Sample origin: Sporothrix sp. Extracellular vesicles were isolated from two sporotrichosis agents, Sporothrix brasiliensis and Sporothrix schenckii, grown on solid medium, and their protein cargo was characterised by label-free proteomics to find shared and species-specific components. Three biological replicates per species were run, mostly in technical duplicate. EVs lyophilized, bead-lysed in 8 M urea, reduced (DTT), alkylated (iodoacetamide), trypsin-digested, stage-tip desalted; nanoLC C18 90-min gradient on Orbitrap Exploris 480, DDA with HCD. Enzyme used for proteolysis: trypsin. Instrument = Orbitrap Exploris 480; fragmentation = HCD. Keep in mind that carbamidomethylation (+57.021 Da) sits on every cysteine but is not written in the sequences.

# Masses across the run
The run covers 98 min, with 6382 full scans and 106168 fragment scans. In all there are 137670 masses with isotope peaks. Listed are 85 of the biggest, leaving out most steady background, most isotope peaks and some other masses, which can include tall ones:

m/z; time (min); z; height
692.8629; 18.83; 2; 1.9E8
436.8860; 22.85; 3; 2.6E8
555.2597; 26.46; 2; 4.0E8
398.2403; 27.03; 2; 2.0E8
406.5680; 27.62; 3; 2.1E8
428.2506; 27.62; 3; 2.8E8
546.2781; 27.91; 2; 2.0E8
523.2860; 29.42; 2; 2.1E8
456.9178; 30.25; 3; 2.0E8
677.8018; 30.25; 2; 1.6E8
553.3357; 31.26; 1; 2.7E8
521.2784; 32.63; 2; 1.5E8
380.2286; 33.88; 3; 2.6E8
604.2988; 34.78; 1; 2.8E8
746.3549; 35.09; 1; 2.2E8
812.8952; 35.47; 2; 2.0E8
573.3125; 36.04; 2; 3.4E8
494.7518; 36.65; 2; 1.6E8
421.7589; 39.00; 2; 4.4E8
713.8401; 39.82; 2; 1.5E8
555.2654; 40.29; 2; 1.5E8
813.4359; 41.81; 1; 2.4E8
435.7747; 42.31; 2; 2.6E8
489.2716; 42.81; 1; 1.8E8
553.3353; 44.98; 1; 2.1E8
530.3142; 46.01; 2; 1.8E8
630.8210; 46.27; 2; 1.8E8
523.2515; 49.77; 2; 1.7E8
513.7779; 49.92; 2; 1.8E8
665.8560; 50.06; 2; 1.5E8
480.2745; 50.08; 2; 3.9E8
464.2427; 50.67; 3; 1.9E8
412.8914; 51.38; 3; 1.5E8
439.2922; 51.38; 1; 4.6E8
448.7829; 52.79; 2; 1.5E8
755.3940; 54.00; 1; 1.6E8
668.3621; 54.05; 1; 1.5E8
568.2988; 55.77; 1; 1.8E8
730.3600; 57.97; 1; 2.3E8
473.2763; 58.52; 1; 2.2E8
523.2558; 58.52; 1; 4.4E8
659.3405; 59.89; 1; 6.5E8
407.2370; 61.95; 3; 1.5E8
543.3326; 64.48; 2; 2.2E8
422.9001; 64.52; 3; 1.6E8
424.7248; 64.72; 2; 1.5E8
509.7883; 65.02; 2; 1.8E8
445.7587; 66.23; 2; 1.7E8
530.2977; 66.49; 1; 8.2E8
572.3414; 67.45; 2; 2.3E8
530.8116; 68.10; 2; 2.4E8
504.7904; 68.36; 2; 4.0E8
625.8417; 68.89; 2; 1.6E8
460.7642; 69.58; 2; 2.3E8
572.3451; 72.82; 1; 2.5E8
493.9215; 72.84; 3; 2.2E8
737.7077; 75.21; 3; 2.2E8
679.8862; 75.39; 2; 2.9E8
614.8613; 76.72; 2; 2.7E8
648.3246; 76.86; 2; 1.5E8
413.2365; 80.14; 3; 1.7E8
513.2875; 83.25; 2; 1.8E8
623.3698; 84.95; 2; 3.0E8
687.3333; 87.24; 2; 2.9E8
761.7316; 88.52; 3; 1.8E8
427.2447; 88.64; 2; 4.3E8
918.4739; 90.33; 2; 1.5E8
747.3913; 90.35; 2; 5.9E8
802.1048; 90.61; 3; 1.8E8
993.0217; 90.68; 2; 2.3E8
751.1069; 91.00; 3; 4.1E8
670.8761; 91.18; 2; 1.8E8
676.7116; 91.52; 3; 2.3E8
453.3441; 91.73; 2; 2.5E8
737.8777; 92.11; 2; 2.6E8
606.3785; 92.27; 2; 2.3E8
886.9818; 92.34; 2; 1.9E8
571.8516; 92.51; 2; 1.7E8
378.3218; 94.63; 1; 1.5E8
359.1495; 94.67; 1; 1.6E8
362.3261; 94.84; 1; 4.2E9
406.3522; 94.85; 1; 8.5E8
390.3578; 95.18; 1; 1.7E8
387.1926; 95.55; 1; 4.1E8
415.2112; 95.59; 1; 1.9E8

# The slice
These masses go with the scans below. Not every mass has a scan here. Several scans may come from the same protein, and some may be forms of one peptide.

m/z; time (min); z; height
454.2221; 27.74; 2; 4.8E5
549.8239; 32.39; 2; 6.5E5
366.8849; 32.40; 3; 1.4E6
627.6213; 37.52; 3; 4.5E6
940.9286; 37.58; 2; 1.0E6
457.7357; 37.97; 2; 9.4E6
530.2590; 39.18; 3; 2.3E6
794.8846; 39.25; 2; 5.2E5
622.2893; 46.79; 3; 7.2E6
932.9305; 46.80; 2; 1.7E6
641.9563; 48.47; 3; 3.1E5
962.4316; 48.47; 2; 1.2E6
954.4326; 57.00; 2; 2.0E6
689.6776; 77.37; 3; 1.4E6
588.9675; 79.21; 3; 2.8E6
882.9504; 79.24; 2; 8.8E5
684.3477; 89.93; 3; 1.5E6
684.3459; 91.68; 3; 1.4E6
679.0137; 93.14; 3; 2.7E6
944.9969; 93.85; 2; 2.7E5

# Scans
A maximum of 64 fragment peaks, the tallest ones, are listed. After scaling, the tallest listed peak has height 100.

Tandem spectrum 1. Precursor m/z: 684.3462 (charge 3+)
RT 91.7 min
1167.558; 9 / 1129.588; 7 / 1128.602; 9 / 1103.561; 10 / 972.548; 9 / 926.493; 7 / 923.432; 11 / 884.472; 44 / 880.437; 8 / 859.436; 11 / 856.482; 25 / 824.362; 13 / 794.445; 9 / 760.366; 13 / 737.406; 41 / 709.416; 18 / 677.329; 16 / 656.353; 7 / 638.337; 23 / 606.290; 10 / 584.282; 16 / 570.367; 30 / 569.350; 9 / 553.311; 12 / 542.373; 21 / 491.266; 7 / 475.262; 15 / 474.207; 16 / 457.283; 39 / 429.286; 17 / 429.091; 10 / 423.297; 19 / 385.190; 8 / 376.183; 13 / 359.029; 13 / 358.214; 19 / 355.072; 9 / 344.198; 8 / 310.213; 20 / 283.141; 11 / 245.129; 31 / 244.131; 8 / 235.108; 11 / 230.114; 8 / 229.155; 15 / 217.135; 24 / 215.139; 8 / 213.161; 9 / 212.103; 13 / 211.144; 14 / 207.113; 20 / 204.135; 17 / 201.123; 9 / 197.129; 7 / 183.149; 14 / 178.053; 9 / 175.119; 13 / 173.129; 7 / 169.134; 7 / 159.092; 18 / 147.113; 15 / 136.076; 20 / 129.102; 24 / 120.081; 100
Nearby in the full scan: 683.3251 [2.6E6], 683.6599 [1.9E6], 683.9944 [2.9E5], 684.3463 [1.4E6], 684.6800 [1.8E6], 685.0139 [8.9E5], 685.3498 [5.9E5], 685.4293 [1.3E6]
Candidate sequences:
- NNRPGVVFPFVM[Oxidation]AMVGDGK - 0.99
Labelled peaks: 120.081 is immonium F | 129.102 is y1-H2O | 147.113 is y1 | 204.135 is y2 | 344.198 is internal VFP | 376.183 is y4 | 385.190 is b3 | 491.266 is b9^2 | 584.282 is y11^2 | 606.290 is y6 | 638.337 is b6 | 677.329 is y7 | 737.406 is b7 | 760.366 is y8-CH4SO | 824.362 is y8 | 856.482 is a8 | 859.436 is y9-CH4SO | 884.472 is b8 | 923.432 is y9 | 1103.561 is y11-CH4SO | 1128.602 is b10 | 1167.558 is y11

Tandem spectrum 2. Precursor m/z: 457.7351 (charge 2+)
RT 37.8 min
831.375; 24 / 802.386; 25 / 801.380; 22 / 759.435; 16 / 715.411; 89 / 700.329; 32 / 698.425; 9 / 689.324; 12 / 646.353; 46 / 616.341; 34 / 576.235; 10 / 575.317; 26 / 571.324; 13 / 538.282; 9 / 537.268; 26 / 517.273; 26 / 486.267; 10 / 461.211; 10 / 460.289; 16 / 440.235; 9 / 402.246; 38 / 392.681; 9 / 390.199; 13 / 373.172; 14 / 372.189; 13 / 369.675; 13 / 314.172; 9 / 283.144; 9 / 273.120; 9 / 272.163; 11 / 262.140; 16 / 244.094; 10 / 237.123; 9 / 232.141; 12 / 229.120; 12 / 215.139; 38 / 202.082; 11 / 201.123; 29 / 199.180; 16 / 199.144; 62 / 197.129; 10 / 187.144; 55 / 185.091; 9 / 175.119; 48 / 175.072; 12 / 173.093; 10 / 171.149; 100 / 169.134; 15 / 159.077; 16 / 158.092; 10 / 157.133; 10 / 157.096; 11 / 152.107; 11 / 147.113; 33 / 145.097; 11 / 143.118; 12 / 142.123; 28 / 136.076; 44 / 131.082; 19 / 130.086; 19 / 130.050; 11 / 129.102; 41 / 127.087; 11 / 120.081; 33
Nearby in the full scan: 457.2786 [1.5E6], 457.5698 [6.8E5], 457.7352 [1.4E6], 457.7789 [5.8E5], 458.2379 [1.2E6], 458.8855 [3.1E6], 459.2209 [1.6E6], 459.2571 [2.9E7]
Candidate sequences:
- LTYFQDK - 0.99
Labelled peaks: 120.081 is immonium F | 129.102 is y1-H2O | 130.086 is y1-NH3 | 136.076 is immonium Y | 147.113 is y1 | 187.144 is a2 | 197.129 is b2-H2O | 215.139 is b2 | 262.140 is y2 | 372.189 is y3-H2O | 373.172 is y3-NH3 | 390.199 is y3 | 392.681 is y6-NH3^2 | 537.268 is y4 | 700.329 is y5 | 801.380 is y6
Looks chimeric with: VVVVDVGAR (2+), giving 175.119 is y1 | 199.144 is b2 | 402.246 is y4 | 517.273 is y5 | 616.341 is y6 | 715.411 is y7

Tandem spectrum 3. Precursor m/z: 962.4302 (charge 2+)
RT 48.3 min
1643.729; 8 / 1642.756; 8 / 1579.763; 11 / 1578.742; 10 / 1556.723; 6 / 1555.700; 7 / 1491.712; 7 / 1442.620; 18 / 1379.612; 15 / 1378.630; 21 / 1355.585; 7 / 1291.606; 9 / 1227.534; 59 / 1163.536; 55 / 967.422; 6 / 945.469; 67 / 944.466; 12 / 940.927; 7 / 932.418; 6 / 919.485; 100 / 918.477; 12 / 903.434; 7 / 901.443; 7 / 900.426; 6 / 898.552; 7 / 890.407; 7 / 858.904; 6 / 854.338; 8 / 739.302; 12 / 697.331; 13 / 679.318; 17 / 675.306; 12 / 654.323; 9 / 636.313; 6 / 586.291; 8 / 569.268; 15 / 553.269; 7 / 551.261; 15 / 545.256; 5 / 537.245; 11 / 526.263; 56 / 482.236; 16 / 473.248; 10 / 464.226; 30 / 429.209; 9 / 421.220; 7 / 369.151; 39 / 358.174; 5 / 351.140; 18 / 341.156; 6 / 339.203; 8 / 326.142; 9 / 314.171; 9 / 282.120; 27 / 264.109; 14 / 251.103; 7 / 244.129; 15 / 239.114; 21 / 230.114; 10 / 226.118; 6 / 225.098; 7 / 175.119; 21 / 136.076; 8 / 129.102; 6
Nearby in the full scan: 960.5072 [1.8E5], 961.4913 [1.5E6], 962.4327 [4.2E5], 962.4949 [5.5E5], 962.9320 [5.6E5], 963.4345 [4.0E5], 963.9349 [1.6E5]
Candidate sequences:
- [Carbamyl]-THSLSQPYLDSDM[Oxidation]QSR - 0.90
Labelled peaks: 136.076 is immonium Y | 175.119 is y1 | 264.109 is b2-H2O | 282.120 is b2 | 341.156 is a3 | 351.140 is b3-H2O | 369.151 is b3 | 464.226 is b4-H2O | 473.248 is y4-CH4SO | 482.236 is b4 | 537.245 is y4 | 551.261 is b5-H2O | 569.268 is b5 | 675.306 is y6-CH4SO | 679.318 is b6-H2O | 697.331 is b6 | 739.302 is y6 | 854.338 is y7 | 890.407 is y15^2 | 967.422 is y8 | 1163.536 is y10-CH4SO | 1227.534 is y10 | 1355.585 is y11 | 1378.630 is y12-CH4SO | 1442.620 is y12 | 1491.712 is y13-CH4SO | 1555.700 is y13 | 1578.742 is y14-CH4SO | 1642.756 is y14

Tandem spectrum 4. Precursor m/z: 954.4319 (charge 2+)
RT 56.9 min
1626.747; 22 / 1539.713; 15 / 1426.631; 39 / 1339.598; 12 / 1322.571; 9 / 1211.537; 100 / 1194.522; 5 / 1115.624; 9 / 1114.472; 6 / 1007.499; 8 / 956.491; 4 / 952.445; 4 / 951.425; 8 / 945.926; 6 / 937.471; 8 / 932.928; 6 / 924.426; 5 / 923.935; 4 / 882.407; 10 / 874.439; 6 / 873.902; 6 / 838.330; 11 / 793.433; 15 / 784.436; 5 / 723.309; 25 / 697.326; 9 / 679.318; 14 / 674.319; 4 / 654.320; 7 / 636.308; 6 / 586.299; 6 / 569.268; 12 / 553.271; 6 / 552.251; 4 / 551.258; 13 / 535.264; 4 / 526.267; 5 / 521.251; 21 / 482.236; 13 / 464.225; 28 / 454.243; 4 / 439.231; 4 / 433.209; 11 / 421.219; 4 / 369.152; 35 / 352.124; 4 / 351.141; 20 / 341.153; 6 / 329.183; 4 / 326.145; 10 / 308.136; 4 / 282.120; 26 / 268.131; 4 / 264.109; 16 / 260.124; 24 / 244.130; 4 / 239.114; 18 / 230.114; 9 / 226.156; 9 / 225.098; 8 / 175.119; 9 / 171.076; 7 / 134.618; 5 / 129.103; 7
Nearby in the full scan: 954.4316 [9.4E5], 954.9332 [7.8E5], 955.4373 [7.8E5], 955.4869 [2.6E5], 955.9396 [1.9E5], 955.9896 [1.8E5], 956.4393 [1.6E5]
Relative to scan 3, this peptide measures about 16.00 Da lighter. Shared peaks include that scan's b2, b3, b4, b5, b6 and y1. Shifted by that mass: that scan's y4 to 521.251, y6 to 723.309, y7 to 838.330, y8 to 951.425, y10 to 1211.537.
Candidate sequences:
- [Carbamyl]-THSLSQPYLDSDMQSR - 0.90
Labelled peaks: 175.119 is y1 | 225.098 is internal HS | 264.109 is b2-H2O | 282.120 is b2 | 329.183 is internal LSQ | 351.141 is b3-H2O | 369.152 is b3 | 454.243 is a4 | 464.225 is b4-H2O | 482.236 is b4 | 521.251 is y4 | 551.258 is b5-H2O | 569.268 is b5 | 679.318 is b6-H2O | 697.326 is b6 | 723.309 is y6 | 838.330 is y7 | 882.407 is y15^2 | 945.926 is precursor-NH3^2 | 951.425 is y8 | 1194.522 is y10-NH3 | 1211.537 is y10 | 1322.571 is y11-NH3 | 1339.598 is y11 | 1426.631 is y12 | 1539.713 is y13 | 1626.747 is y14

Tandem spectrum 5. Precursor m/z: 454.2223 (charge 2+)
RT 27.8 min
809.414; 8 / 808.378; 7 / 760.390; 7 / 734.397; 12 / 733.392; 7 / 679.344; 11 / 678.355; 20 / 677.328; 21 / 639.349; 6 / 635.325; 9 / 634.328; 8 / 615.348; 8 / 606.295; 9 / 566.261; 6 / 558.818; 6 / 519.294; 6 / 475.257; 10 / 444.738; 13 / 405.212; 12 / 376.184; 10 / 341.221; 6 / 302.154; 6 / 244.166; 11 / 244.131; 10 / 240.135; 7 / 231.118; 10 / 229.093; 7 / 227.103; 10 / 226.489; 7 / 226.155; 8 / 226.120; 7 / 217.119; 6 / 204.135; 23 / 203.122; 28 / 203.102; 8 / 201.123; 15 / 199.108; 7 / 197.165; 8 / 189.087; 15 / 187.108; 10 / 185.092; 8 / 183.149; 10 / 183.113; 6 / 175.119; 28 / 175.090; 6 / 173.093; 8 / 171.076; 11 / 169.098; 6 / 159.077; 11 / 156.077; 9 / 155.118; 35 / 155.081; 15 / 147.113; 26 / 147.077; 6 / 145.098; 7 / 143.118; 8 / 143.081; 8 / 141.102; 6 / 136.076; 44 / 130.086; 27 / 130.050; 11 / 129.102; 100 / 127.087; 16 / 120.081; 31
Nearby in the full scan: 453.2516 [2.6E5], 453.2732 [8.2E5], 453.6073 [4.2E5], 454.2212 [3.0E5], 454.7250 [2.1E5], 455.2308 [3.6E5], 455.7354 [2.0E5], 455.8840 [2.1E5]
Relative to scan 1, the neutral mass is about 1143.59 Da lighter. The peaks in common include that scan's y1, y2, y4, y6 and y7.
Candidate sequences:
- VMAMVGDGK - 0.99
Labelled peaks: 129.102 is y1-H2O | 130.086 is y1-NH3 | 147.113 is y1 | 187.108 is y2-NH3 | 203.122 is a2 | 204.135 is y2 | 231.118 is b2 | 302.154 is b3 | 376.184 is y4 | 475.257 is y5 | 606.295 is y6 | 677.328 is y7 | 808.378 is y8

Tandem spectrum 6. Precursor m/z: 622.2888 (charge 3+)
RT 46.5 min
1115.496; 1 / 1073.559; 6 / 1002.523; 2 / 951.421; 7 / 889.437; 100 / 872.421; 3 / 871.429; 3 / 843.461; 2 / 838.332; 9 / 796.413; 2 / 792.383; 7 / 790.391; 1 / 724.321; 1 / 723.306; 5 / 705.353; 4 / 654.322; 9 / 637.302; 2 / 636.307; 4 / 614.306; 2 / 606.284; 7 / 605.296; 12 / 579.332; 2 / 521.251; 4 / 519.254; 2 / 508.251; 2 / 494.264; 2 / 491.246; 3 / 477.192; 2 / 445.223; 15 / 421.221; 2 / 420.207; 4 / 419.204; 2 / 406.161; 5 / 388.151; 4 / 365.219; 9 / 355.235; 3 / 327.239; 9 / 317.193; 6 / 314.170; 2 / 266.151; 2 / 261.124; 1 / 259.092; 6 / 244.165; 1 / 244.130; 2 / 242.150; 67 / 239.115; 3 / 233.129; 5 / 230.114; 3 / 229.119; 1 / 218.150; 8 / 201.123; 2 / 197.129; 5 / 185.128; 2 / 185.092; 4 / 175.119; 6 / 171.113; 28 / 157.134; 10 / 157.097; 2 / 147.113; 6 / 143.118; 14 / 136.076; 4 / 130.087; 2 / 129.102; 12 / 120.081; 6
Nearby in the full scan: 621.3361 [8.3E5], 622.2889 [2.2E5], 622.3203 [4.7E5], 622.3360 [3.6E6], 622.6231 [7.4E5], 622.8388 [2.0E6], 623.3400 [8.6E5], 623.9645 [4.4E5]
Compared with scan 4, this peptide measures about 43.00 Da lighter. Shared peaks include that scan's y1, y4, y6, y7 and y8. Shifted by that mass: scan 4's b2 to 239.115, b6 to 654.322.
Candidate sequences:
- THSLSQPYLDSDMQSR - 0.90
Labelled peaks: 136.076 is immonium Y | 175.119 is y1 | 239.115 is b2 | 261.124 is y4^2 | 421.221 is b4-H2O | 508.251 is b5-H2O | 521.251 is y4 | 606.284 is b11-H2O^2 | 636.307 is b6-H2O | 637.302 is b6-NH3 | 654.322 is b6 | 723.306 is y6 | 838.332 is y7 | 951.421 is y8

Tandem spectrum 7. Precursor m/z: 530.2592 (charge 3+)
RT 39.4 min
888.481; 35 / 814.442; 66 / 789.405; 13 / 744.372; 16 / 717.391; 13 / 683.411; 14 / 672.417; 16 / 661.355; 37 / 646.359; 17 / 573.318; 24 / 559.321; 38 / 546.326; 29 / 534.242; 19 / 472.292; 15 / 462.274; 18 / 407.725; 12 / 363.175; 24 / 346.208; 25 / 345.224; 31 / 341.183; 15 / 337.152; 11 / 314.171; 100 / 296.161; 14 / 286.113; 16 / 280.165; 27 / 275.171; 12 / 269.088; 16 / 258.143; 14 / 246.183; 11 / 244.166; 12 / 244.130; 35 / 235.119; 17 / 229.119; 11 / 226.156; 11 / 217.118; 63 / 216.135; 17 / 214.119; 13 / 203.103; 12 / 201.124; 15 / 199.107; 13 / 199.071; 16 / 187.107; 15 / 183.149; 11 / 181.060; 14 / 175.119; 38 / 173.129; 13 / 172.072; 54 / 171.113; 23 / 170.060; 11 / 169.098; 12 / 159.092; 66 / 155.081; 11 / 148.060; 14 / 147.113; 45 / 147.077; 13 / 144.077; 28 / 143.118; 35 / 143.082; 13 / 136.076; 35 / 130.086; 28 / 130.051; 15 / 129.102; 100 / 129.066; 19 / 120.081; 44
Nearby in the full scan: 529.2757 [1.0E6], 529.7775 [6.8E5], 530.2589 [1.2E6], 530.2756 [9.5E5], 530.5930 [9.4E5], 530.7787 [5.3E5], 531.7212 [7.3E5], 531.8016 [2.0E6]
Candidate sequences:
- EDWESKPASPSSIR - 0.90
Labelled peaks: 159.092 is immonium W | 175.119 is y1 | 280.165 is y5^2 | 407.725 is y8^2 | 462.274 is y4 | 559.321 is y5 | 646.359 is y6 | 717.391 is y7 | 814.442 is y8

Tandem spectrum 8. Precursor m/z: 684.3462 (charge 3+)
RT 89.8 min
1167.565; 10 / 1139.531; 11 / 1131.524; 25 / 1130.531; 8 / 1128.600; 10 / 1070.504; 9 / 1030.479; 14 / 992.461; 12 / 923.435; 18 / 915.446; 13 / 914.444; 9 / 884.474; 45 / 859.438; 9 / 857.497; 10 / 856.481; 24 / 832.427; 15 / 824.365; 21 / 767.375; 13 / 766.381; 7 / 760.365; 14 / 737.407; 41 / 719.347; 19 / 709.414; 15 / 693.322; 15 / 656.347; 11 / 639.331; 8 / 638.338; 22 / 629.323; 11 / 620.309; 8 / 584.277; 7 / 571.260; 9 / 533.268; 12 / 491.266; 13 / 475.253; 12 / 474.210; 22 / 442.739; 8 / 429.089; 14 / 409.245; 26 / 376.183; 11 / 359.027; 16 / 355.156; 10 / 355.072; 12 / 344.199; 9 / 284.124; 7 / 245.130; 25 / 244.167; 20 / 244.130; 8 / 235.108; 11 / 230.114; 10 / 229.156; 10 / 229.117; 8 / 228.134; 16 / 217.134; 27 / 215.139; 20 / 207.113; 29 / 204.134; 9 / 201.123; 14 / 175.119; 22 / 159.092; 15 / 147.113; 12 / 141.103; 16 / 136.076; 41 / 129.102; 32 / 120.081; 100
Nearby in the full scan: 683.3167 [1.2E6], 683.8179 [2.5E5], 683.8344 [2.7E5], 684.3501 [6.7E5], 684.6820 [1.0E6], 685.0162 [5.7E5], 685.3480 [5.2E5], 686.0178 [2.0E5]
The same precursor as scan 1, but 2 min earlier. A modification may sit on another residue here, which would move the fragments between the two sites. Recurring here: scan 1's b10, y1, y2, y4, y8, y9, y11 and y11^2.
Candidate sequences:
- NNRPGVVFPFVMAM[Oxidation]VGDGK - 0.95
Labelled peaks: 120.081 is immonium F | 129.102 is y1-H2O | 147.113 is y1 | 204.134 is y2 | 344.199 is internal VFP | 376.183 is y4 | 442.739 is b8^2 | 475.253 is y5 | 491.266 is b9^2 | 584.277 is y11^2 | 629.323 is y7-CH4SO | 638.338 is b6 | 693.322 is y7 | 709.414 is a7 | 737.407 is b7 | 760.365 is y8-CH4SO | 824.365 is y8 | 856.481 is a8 | 859.438 is y9-CH4SO | 884.474 is b8 | 915.446 is b17-H2O^2 | 923.435 is y9 | 1070.504 is y10 | 1128.600 is b10 | 1167.565 is y11

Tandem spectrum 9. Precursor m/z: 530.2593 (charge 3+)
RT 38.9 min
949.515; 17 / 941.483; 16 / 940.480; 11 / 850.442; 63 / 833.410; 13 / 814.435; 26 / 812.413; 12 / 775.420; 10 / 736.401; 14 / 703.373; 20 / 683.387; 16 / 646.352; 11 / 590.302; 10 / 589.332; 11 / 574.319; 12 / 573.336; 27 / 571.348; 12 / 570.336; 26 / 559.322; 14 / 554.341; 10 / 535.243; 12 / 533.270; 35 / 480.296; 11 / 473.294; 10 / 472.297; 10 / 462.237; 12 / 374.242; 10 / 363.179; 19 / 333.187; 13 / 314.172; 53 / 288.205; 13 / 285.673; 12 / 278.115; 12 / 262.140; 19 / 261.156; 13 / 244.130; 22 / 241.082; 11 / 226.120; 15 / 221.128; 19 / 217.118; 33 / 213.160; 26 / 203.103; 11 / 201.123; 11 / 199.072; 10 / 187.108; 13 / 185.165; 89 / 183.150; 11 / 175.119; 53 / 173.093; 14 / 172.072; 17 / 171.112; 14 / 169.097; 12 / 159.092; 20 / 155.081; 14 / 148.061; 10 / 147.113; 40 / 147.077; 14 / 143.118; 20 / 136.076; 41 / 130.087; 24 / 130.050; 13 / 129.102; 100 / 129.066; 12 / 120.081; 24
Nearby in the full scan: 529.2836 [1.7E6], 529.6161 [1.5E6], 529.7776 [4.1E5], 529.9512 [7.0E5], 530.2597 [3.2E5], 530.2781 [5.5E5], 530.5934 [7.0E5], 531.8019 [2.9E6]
Same precursor as scan 7. Recurring here: that scan's y1, y5, y6 and y8.
Candidate sequences:
- EDWESKPASPSSIR - 0.90
Labelled peaks: 159.092 is immonium W | 175.119 is y1 | 288.205 is y2 | 559.322 is y5 | 646.352 is y6 | 814.435 is y8

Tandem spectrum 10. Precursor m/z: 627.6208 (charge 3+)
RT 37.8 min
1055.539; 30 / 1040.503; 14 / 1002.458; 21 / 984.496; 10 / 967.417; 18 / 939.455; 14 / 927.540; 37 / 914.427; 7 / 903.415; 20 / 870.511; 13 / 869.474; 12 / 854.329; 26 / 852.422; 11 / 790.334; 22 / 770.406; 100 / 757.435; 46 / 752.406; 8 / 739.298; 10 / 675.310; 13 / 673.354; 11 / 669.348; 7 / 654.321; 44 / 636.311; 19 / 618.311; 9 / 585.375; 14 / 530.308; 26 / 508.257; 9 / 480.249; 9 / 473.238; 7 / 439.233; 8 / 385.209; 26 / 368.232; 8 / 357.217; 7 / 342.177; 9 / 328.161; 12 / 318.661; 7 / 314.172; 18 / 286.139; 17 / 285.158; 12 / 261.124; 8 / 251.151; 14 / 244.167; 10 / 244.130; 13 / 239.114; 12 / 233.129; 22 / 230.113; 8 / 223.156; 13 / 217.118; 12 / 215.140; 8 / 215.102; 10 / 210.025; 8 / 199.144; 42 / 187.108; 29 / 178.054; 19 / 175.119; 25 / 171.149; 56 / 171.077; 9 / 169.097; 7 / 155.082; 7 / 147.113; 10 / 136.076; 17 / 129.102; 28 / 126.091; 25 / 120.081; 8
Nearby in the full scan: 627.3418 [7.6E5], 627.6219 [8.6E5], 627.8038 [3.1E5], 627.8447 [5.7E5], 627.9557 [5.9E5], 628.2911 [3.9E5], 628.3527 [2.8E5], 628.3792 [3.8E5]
Against scan 6, this peptide measures about 16.00 Da heavier. The peaks in common include that scan's b2, b6 and y1. Moved by the same mass: scan 6's y6 to 739.298, y7 to 854.329, y8 to 967.417.
Candidate sequences:
- THSLSQPYLDSDM[Oxidation]QSR - 0.90
Labelled peaks: 136.076 is immonium Y | 175.119 is y1 | 239.114 is b2 | 318.661 is b6-H2O^2 | 439.233 is b4 | 508.257 is b5-H2O | 636.311 is b6-H2O | 654.321 is b6 | 675.310 is y6-CH4SO | 739.298 is y6 | 790.334 is y7-CH4SO | 854.329 is y7 | 903.415 is y8-CH4SO | 914.427 is b8 | 967.417 is y8

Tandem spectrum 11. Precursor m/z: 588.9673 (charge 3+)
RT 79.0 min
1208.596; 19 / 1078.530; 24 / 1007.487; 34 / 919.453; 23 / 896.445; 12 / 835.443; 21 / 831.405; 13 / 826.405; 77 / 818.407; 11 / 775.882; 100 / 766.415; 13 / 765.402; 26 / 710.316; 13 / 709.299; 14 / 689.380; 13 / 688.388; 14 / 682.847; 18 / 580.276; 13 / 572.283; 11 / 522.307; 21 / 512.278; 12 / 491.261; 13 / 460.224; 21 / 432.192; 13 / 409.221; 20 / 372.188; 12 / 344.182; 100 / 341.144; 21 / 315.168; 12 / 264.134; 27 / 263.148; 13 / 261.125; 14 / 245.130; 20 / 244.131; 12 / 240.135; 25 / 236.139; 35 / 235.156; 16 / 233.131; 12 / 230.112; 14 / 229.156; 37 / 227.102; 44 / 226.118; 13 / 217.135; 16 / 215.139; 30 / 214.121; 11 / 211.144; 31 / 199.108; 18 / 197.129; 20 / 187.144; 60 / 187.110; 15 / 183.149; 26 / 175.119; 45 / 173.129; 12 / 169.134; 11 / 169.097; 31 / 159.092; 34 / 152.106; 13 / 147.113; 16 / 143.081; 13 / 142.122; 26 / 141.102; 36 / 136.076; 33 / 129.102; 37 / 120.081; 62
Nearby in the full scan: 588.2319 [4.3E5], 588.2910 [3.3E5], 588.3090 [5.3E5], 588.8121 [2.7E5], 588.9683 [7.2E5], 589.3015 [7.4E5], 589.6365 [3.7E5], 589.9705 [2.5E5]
Candidate sequences:
- LTADRPSQMGWIFSR - 0.99
Labelled peaks: 120.081 is immonium F | 159.092 is immonium W | 175.119 is y1 | 187.144 is a2 | 197.129 is b2-H2O | 215.139 is b2 | 409.221 is y3 | 522.307 is y4 | 682.847 is y11^2 | 765.402 is y6 | 775.882 is y13^2 | 826.405 is y14^2 | 896.445 is y7 | 1007.487 is y8-NH3 | 1208.596 is y10

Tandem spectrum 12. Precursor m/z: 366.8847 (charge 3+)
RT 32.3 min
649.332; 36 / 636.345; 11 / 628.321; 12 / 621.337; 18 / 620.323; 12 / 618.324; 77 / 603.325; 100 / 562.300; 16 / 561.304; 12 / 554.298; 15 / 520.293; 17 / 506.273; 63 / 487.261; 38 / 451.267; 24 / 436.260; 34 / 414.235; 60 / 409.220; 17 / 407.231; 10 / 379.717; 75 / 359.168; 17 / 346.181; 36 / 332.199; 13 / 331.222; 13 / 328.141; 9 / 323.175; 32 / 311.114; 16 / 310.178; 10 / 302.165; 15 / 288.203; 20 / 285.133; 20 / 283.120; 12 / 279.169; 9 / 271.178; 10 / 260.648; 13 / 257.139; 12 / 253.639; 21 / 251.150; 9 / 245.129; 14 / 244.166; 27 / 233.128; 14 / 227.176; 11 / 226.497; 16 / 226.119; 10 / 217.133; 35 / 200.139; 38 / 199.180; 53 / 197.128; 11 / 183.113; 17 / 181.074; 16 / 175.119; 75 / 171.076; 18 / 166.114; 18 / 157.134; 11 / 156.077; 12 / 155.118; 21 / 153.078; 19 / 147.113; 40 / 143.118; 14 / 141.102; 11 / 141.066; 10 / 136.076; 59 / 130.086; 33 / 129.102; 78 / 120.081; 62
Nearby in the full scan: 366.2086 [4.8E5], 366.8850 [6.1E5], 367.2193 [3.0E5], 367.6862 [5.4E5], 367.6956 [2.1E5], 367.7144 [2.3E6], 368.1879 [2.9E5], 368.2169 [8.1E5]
Candidate sequences:
- NLILQADRR - 0.99
Labelled peaks: 166.114 is y2^2 | 175.119 is y1 | 200.139 is a2 | 323.175 is y5^2 | 331.222 is y2 | 379.717 is y6^2 | 436.260 is y7^2 | 628.321 is y5-NH3

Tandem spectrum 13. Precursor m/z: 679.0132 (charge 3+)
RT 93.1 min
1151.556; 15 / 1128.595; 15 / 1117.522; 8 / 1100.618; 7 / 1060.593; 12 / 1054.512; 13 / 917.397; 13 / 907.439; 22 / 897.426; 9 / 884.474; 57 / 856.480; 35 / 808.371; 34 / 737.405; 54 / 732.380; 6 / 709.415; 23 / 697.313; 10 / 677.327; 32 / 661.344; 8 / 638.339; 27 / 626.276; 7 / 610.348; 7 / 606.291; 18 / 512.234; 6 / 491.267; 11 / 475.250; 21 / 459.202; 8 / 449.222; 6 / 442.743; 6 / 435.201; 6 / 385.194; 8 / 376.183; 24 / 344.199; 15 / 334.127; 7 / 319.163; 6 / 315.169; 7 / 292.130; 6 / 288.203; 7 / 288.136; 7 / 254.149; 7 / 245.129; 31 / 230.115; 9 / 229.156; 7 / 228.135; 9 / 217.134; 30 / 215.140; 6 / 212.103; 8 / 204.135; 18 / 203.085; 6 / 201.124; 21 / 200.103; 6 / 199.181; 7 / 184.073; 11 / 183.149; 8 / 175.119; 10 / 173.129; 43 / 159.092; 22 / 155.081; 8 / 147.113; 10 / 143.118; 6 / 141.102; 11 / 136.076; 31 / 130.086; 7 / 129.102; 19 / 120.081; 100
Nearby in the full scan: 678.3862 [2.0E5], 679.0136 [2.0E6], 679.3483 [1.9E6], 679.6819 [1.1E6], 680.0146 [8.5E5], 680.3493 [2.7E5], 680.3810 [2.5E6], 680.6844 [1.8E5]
Compared with scan 1, the neutral mass is about 16.00 Da lighter. Recurring here: that scan's b8, b9^2, b10, y1, y2, y4, y6 and y7. Shifted by that mass: that scan's y8 to 808.371, y9 to 907.439, y11 to 1151.556.
Candidate sequences:
- NNRPGVVFPFVMAMVGDGK - 0.99
Labelled peaks: 120.081 is immonium F | 129.102 is y1-H2O | 130.086 is y1-NH3 | 147.113 is y1 | 155.081 is internal PG | 203.085 is internal MA | 204.135 is y2 | 217.134 is internal FP-CO | 245.129 is internal FP | 254.149 is internal PGV | 288.136 is internal MVG | 319.163 is y3 | 334.127 is internal MAM | 344.199 is internal VFP | 376.183 is y4 | 385.194 is b3 | 442.743 is b8^2 | 449.222 is internal FVMA | 475.250 is y5 | 491.267 is b9^2 | 606.291 is y6 | 638.339 is b6 | 677.327 is y7 | 709.415 is a7 | 737.405 is b7 | 808.371 is y8 | 856.480 is a8 | 884.474 is b8 | 907.439 is y9 | 1054.512 is y10 | 1128.595 is b10 | 1151.556 is y11

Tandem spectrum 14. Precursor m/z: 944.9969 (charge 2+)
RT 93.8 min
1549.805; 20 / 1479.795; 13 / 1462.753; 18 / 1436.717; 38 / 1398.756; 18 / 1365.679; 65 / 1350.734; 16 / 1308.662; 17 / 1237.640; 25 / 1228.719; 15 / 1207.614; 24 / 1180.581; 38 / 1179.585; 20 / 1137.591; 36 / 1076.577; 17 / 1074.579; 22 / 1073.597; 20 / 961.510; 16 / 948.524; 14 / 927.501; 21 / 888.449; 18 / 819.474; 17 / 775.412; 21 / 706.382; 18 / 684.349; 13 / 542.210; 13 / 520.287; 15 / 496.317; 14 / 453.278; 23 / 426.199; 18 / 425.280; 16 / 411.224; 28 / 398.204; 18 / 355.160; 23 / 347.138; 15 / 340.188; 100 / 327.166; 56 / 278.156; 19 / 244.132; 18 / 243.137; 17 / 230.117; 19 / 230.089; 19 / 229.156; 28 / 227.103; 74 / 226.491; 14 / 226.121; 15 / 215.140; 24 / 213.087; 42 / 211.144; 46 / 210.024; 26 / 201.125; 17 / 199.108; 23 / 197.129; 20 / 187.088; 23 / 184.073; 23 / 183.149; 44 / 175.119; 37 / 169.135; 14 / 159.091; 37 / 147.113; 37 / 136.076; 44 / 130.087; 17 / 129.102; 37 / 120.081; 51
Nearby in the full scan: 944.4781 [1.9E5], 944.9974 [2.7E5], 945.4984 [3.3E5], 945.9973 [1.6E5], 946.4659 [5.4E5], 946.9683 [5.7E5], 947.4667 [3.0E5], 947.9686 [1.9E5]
Candidate sequences:
- LPELAGTMQELSVELMK - 0.99
Labelled peaks: 129.102 is y1-H2O | 130.087 is y1-NH3 | 147.113 is y1 | 183.149 is a2 | 211.144 is b2 | 230.117 is internal AGT | 278.156 is y2 | 340.188 is b3 | 411.224 is internal PELA | 425.280 is a4 | 453.278 is b4 | 520.287 is y4 | 706.382 is y6 | 775.412 is y14^2 | 819.474 is y7 | 888.449 is y16^2 | 948.524 is y8 | 1076.577 is y9 | 1207.614 is y10 | 1308.662 is y11 | 1365.679 is y12 | 1436.717 is y13 | 1549.805 is y14

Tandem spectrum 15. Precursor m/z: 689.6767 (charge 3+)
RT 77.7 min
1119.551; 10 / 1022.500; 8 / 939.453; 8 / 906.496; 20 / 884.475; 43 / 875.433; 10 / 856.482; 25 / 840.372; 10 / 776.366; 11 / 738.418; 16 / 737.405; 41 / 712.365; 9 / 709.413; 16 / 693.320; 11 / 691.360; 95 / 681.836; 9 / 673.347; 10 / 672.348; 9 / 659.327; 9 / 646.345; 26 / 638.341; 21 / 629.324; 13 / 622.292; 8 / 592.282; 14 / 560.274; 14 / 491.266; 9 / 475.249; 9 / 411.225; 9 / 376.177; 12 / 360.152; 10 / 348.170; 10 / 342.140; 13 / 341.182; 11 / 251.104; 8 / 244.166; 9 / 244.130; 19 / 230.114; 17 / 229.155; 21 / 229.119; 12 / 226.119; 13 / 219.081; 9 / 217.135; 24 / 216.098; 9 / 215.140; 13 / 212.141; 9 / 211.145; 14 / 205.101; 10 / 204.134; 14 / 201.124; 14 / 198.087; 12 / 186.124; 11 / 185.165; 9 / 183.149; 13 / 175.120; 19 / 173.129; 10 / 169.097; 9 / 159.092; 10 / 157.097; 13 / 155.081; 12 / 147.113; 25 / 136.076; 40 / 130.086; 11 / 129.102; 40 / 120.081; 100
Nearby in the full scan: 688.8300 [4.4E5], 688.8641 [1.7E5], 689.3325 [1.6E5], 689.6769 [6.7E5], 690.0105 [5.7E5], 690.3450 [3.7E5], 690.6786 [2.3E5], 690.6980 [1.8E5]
Compared with scan 1, the neutral mass is about 15.99 Da heavier. Shared peaks include scan 1's b6, b7, b8, b9^2, y1, y2 and y4. Shifted by that mass, divided by the ion's charge: that scan's y6 to 622.292, y7 to 693.320, y8 to 840.372, y11^2 to 592.282.
Candidate sequences:
- NNRPGVVFPFVM[Oxidation]AM[Oxidation]VGDGK - 0.99
Labelled peaks: 120.081 is immonium F | 129.102 is y1-H2O | 130.086 is y1-NH3 | 147.113 is y1 | 186.124 is y2-H2O | 204.134 is y2 | 376.177 is y4 | 475.249 is y5 | 491.266 is b9^2 | 592.282 is y11^2 | 622.292 is y6 | 629.324 is y7-CH4SO | 638.341 is b6 | 693.320 is y7 | 709.413 is a7 | 737.405 is b7 | 776.366 is y8-CH4SO | 840.372 is y8 | 856.482 is a8 | 875.433 is y9-CH4SO | 884.475 is b8 | 1022.500 is y10-CH4SO | 1119.551 is y11-CH4SO

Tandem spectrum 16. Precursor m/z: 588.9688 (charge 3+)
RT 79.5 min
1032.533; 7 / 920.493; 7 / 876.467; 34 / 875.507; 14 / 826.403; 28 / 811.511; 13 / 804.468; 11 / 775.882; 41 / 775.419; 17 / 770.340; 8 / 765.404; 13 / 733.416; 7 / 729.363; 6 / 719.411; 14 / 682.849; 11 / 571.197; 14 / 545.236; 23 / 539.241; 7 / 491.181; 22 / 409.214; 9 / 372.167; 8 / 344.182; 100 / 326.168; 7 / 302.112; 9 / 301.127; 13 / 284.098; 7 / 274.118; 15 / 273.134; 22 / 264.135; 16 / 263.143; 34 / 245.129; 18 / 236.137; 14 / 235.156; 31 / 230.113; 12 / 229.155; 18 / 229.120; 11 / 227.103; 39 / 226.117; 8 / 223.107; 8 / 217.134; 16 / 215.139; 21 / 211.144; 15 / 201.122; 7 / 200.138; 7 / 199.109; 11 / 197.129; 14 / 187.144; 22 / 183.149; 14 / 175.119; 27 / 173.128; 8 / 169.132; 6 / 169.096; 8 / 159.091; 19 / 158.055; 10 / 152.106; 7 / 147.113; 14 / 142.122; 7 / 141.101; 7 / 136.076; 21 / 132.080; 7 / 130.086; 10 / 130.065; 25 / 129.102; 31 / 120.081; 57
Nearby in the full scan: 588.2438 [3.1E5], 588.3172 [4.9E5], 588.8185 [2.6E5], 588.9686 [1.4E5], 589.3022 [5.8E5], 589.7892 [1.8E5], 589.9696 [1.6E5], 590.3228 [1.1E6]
The same precursor as scan 11. Recurring here: that scan's b2, y1, y6, y11^2, y13^2 and y14^2.
Candidate sequences:
- LTADRPSQMGWIFSR - 0.90
Labelled peaks: 120.081 is immonium F | 159.091 is immonium W | 175.119 is y1 | 187.144 is a2 | 197.129 is b2-H2O | 215.139 is b2 | 682.849 is y11^2 | 765.404 is y6 | 775.882 is y13^2 | 826.403 is y14^2

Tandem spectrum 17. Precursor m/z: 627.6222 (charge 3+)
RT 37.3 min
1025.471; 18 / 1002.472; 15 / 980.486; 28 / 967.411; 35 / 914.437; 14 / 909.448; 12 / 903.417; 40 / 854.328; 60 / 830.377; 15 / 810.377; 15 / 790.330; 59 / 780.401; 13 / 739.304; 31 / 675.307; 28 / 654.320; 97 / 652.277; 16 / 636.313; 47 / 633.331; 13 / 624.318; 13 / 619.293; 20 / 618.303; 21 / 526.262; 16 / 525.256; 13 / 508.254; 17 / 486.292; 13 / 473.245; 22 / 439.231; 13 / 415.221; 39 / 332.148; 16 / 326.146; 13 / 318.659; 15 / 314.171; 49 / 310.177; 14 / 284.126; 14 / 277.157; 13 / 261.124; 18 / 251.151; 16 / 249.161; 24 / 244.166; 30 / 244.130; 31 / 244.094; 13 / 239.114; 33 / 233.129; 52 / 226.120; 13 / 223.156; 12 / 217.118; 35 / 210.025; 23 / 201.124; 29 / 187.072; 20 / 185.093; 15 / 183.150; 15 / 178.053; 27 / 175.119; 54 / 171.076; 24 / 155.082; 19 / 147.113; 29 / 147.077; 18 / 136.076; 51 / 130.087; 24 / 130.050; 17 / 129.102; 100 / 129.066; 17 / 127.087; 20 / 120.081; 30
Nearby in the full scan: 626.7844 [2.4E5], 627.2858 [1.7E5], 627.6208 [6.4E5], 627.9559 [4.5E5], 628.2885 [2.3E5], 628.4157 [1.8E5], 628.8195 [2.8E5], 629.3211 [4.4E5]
Same precursor as scan 10. Shared peaks include scan 10's b2, b4, b6, b8, y1, y6, y7 and y8.
Candidate sequences:
- THSLSQPYLDSDM[Oxidation]QSR - 0.99
Labelled peaks: 136.076 is immonium Y | 175.119 is y1 | 239.114 is b2 | 318.659 is b6-H2O^2 | 326.146 is b3 | 439.231 is b4 | 473.245 is y4-CH4SO | 508.254 is b5-H2O | 526.262 is b5 | 636.313 is b6-H2O | 652.277 is y5 | 654.320 is b6 | 675.307 is y6-CH4SO | 739.304 is y6 | 790.330 is y7-CH4SO | 854.328 is y7 | 903.417 is y8-CH4SO | 914.437 is b8 | 967.411 is y8

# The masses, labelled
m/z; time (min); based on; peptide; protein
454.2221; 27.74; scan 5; VMAMVGDGK; L-type lectin-like domain-containing protein (A0ABP0BVI3)
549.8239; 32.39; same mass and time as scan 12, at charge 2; NLILQADRR; VPS24
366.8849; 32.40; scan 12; NLILQADRR; VPS24
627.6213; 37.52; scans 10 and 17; THSLSQPYLDSDM[Oxidation]QSR; L-type lectin-like domain-containing protein (A0ABP0BVI3)
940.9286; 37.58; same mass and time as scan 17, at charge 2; THSLSQPYLDSDM[Oxidation]QSR; L-type lectin-like domain-containing protein (A0ABP0BVI3)
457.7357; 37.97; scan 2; LTYFQDK; L-type lectin-like domain-containing protein (A0ABP0BVI3)
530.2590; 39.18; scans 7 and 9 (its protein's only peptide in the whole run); EDWESKPASPSSIR; UBL3-like ubiquitin domain-containing protein (A0ABP0AVG8) (rests on one peptide)
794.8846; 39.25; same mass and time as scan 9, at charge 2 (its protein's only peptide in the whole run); EDWESKPASPSSIR; UBL3-like ubiquitin domain-containing protein (A0ABP0AVG8) (rests on one peptide)
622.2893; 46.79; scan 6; THSLSQPYLDSDMQSR; L-type lectin-like domain-containing protein (A0ABP0BVI3)
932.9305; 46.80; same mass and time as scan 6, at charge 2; THSLSQPYLDSDMQSR; L-type lectin-like domain-containing protein (A0ABP0BVI3)
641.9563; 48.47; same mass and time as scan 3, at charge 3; [Carbamyl]-THSLSQPYLDSDM[Oxidation]QSR; L-type lectin-like domain-containing protein (A0ABP0BVI3)
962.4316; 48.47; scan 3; [Carbamyl]-THSLSQPYLDSDM[Oxidation]QSR; L-type lectin-like domain-containing protein (A0ABP0BVI3)
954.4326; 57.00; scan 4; [Carbamyl]-THSLSQPYLDSDMQSR; L-type lectin-like domain-containing protein (A0ABP0BVI3)
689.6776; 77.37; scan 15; NNRPGVVFPFVM[Oxidation]AM[Oxidation]VGDGK; L-type lectin-like domain-containing protein (A0ABP0BVI3)
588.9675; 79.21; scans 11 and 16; LTADRPSQMGWIFSR; L-type lectin-like domain-containing protein (A0ABP0BVI3)
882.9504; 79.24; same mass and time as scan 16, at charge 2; LTADRPSQMGWIFSR; L-type lectin-like domain-containing protein (A0ABP0BVI3)
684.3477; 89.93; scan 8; NNRPGVVFPFVMAM[Oxidation]VGDGK; L-type lectin-like domain-containing protein (A0ABP0BVI3)
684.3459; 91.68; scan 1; NNRPGVVFPFVM[Oxidation]AMVGDGK; L-type lectin-like domain-containing protein (A0ABP0BVI3)
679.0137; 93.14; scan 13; NNRPGVVFPFVMAMVGDGK; L-type lectin-like domain-containing protein (A0ABP0BVI3)
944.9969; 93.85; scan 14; LPELAGTMQELSVELMK; VPS24

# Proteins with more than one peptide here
- Scans 1, 2, 3, 4, 5, 6, 8, 10, 11, 13, 15, 16 and 17: 5 peptides of L-type lectin-like domain-containing protein (SEUCBS140593_005292, A0ABP0BVI3, Sporothrix eucalyptigena). These scans cover residues 32-47, 65-79, 139-157 and 190-196 of its 319 residues.
- Scans 12 and 14: 2 peptides of Vacuolar protein-sorting-associated protein 24 (VPS24, A0ABP0DUA5, Sporothrix epigloea). These scans cover residues 47-55 and 130-146 of its 253 residues.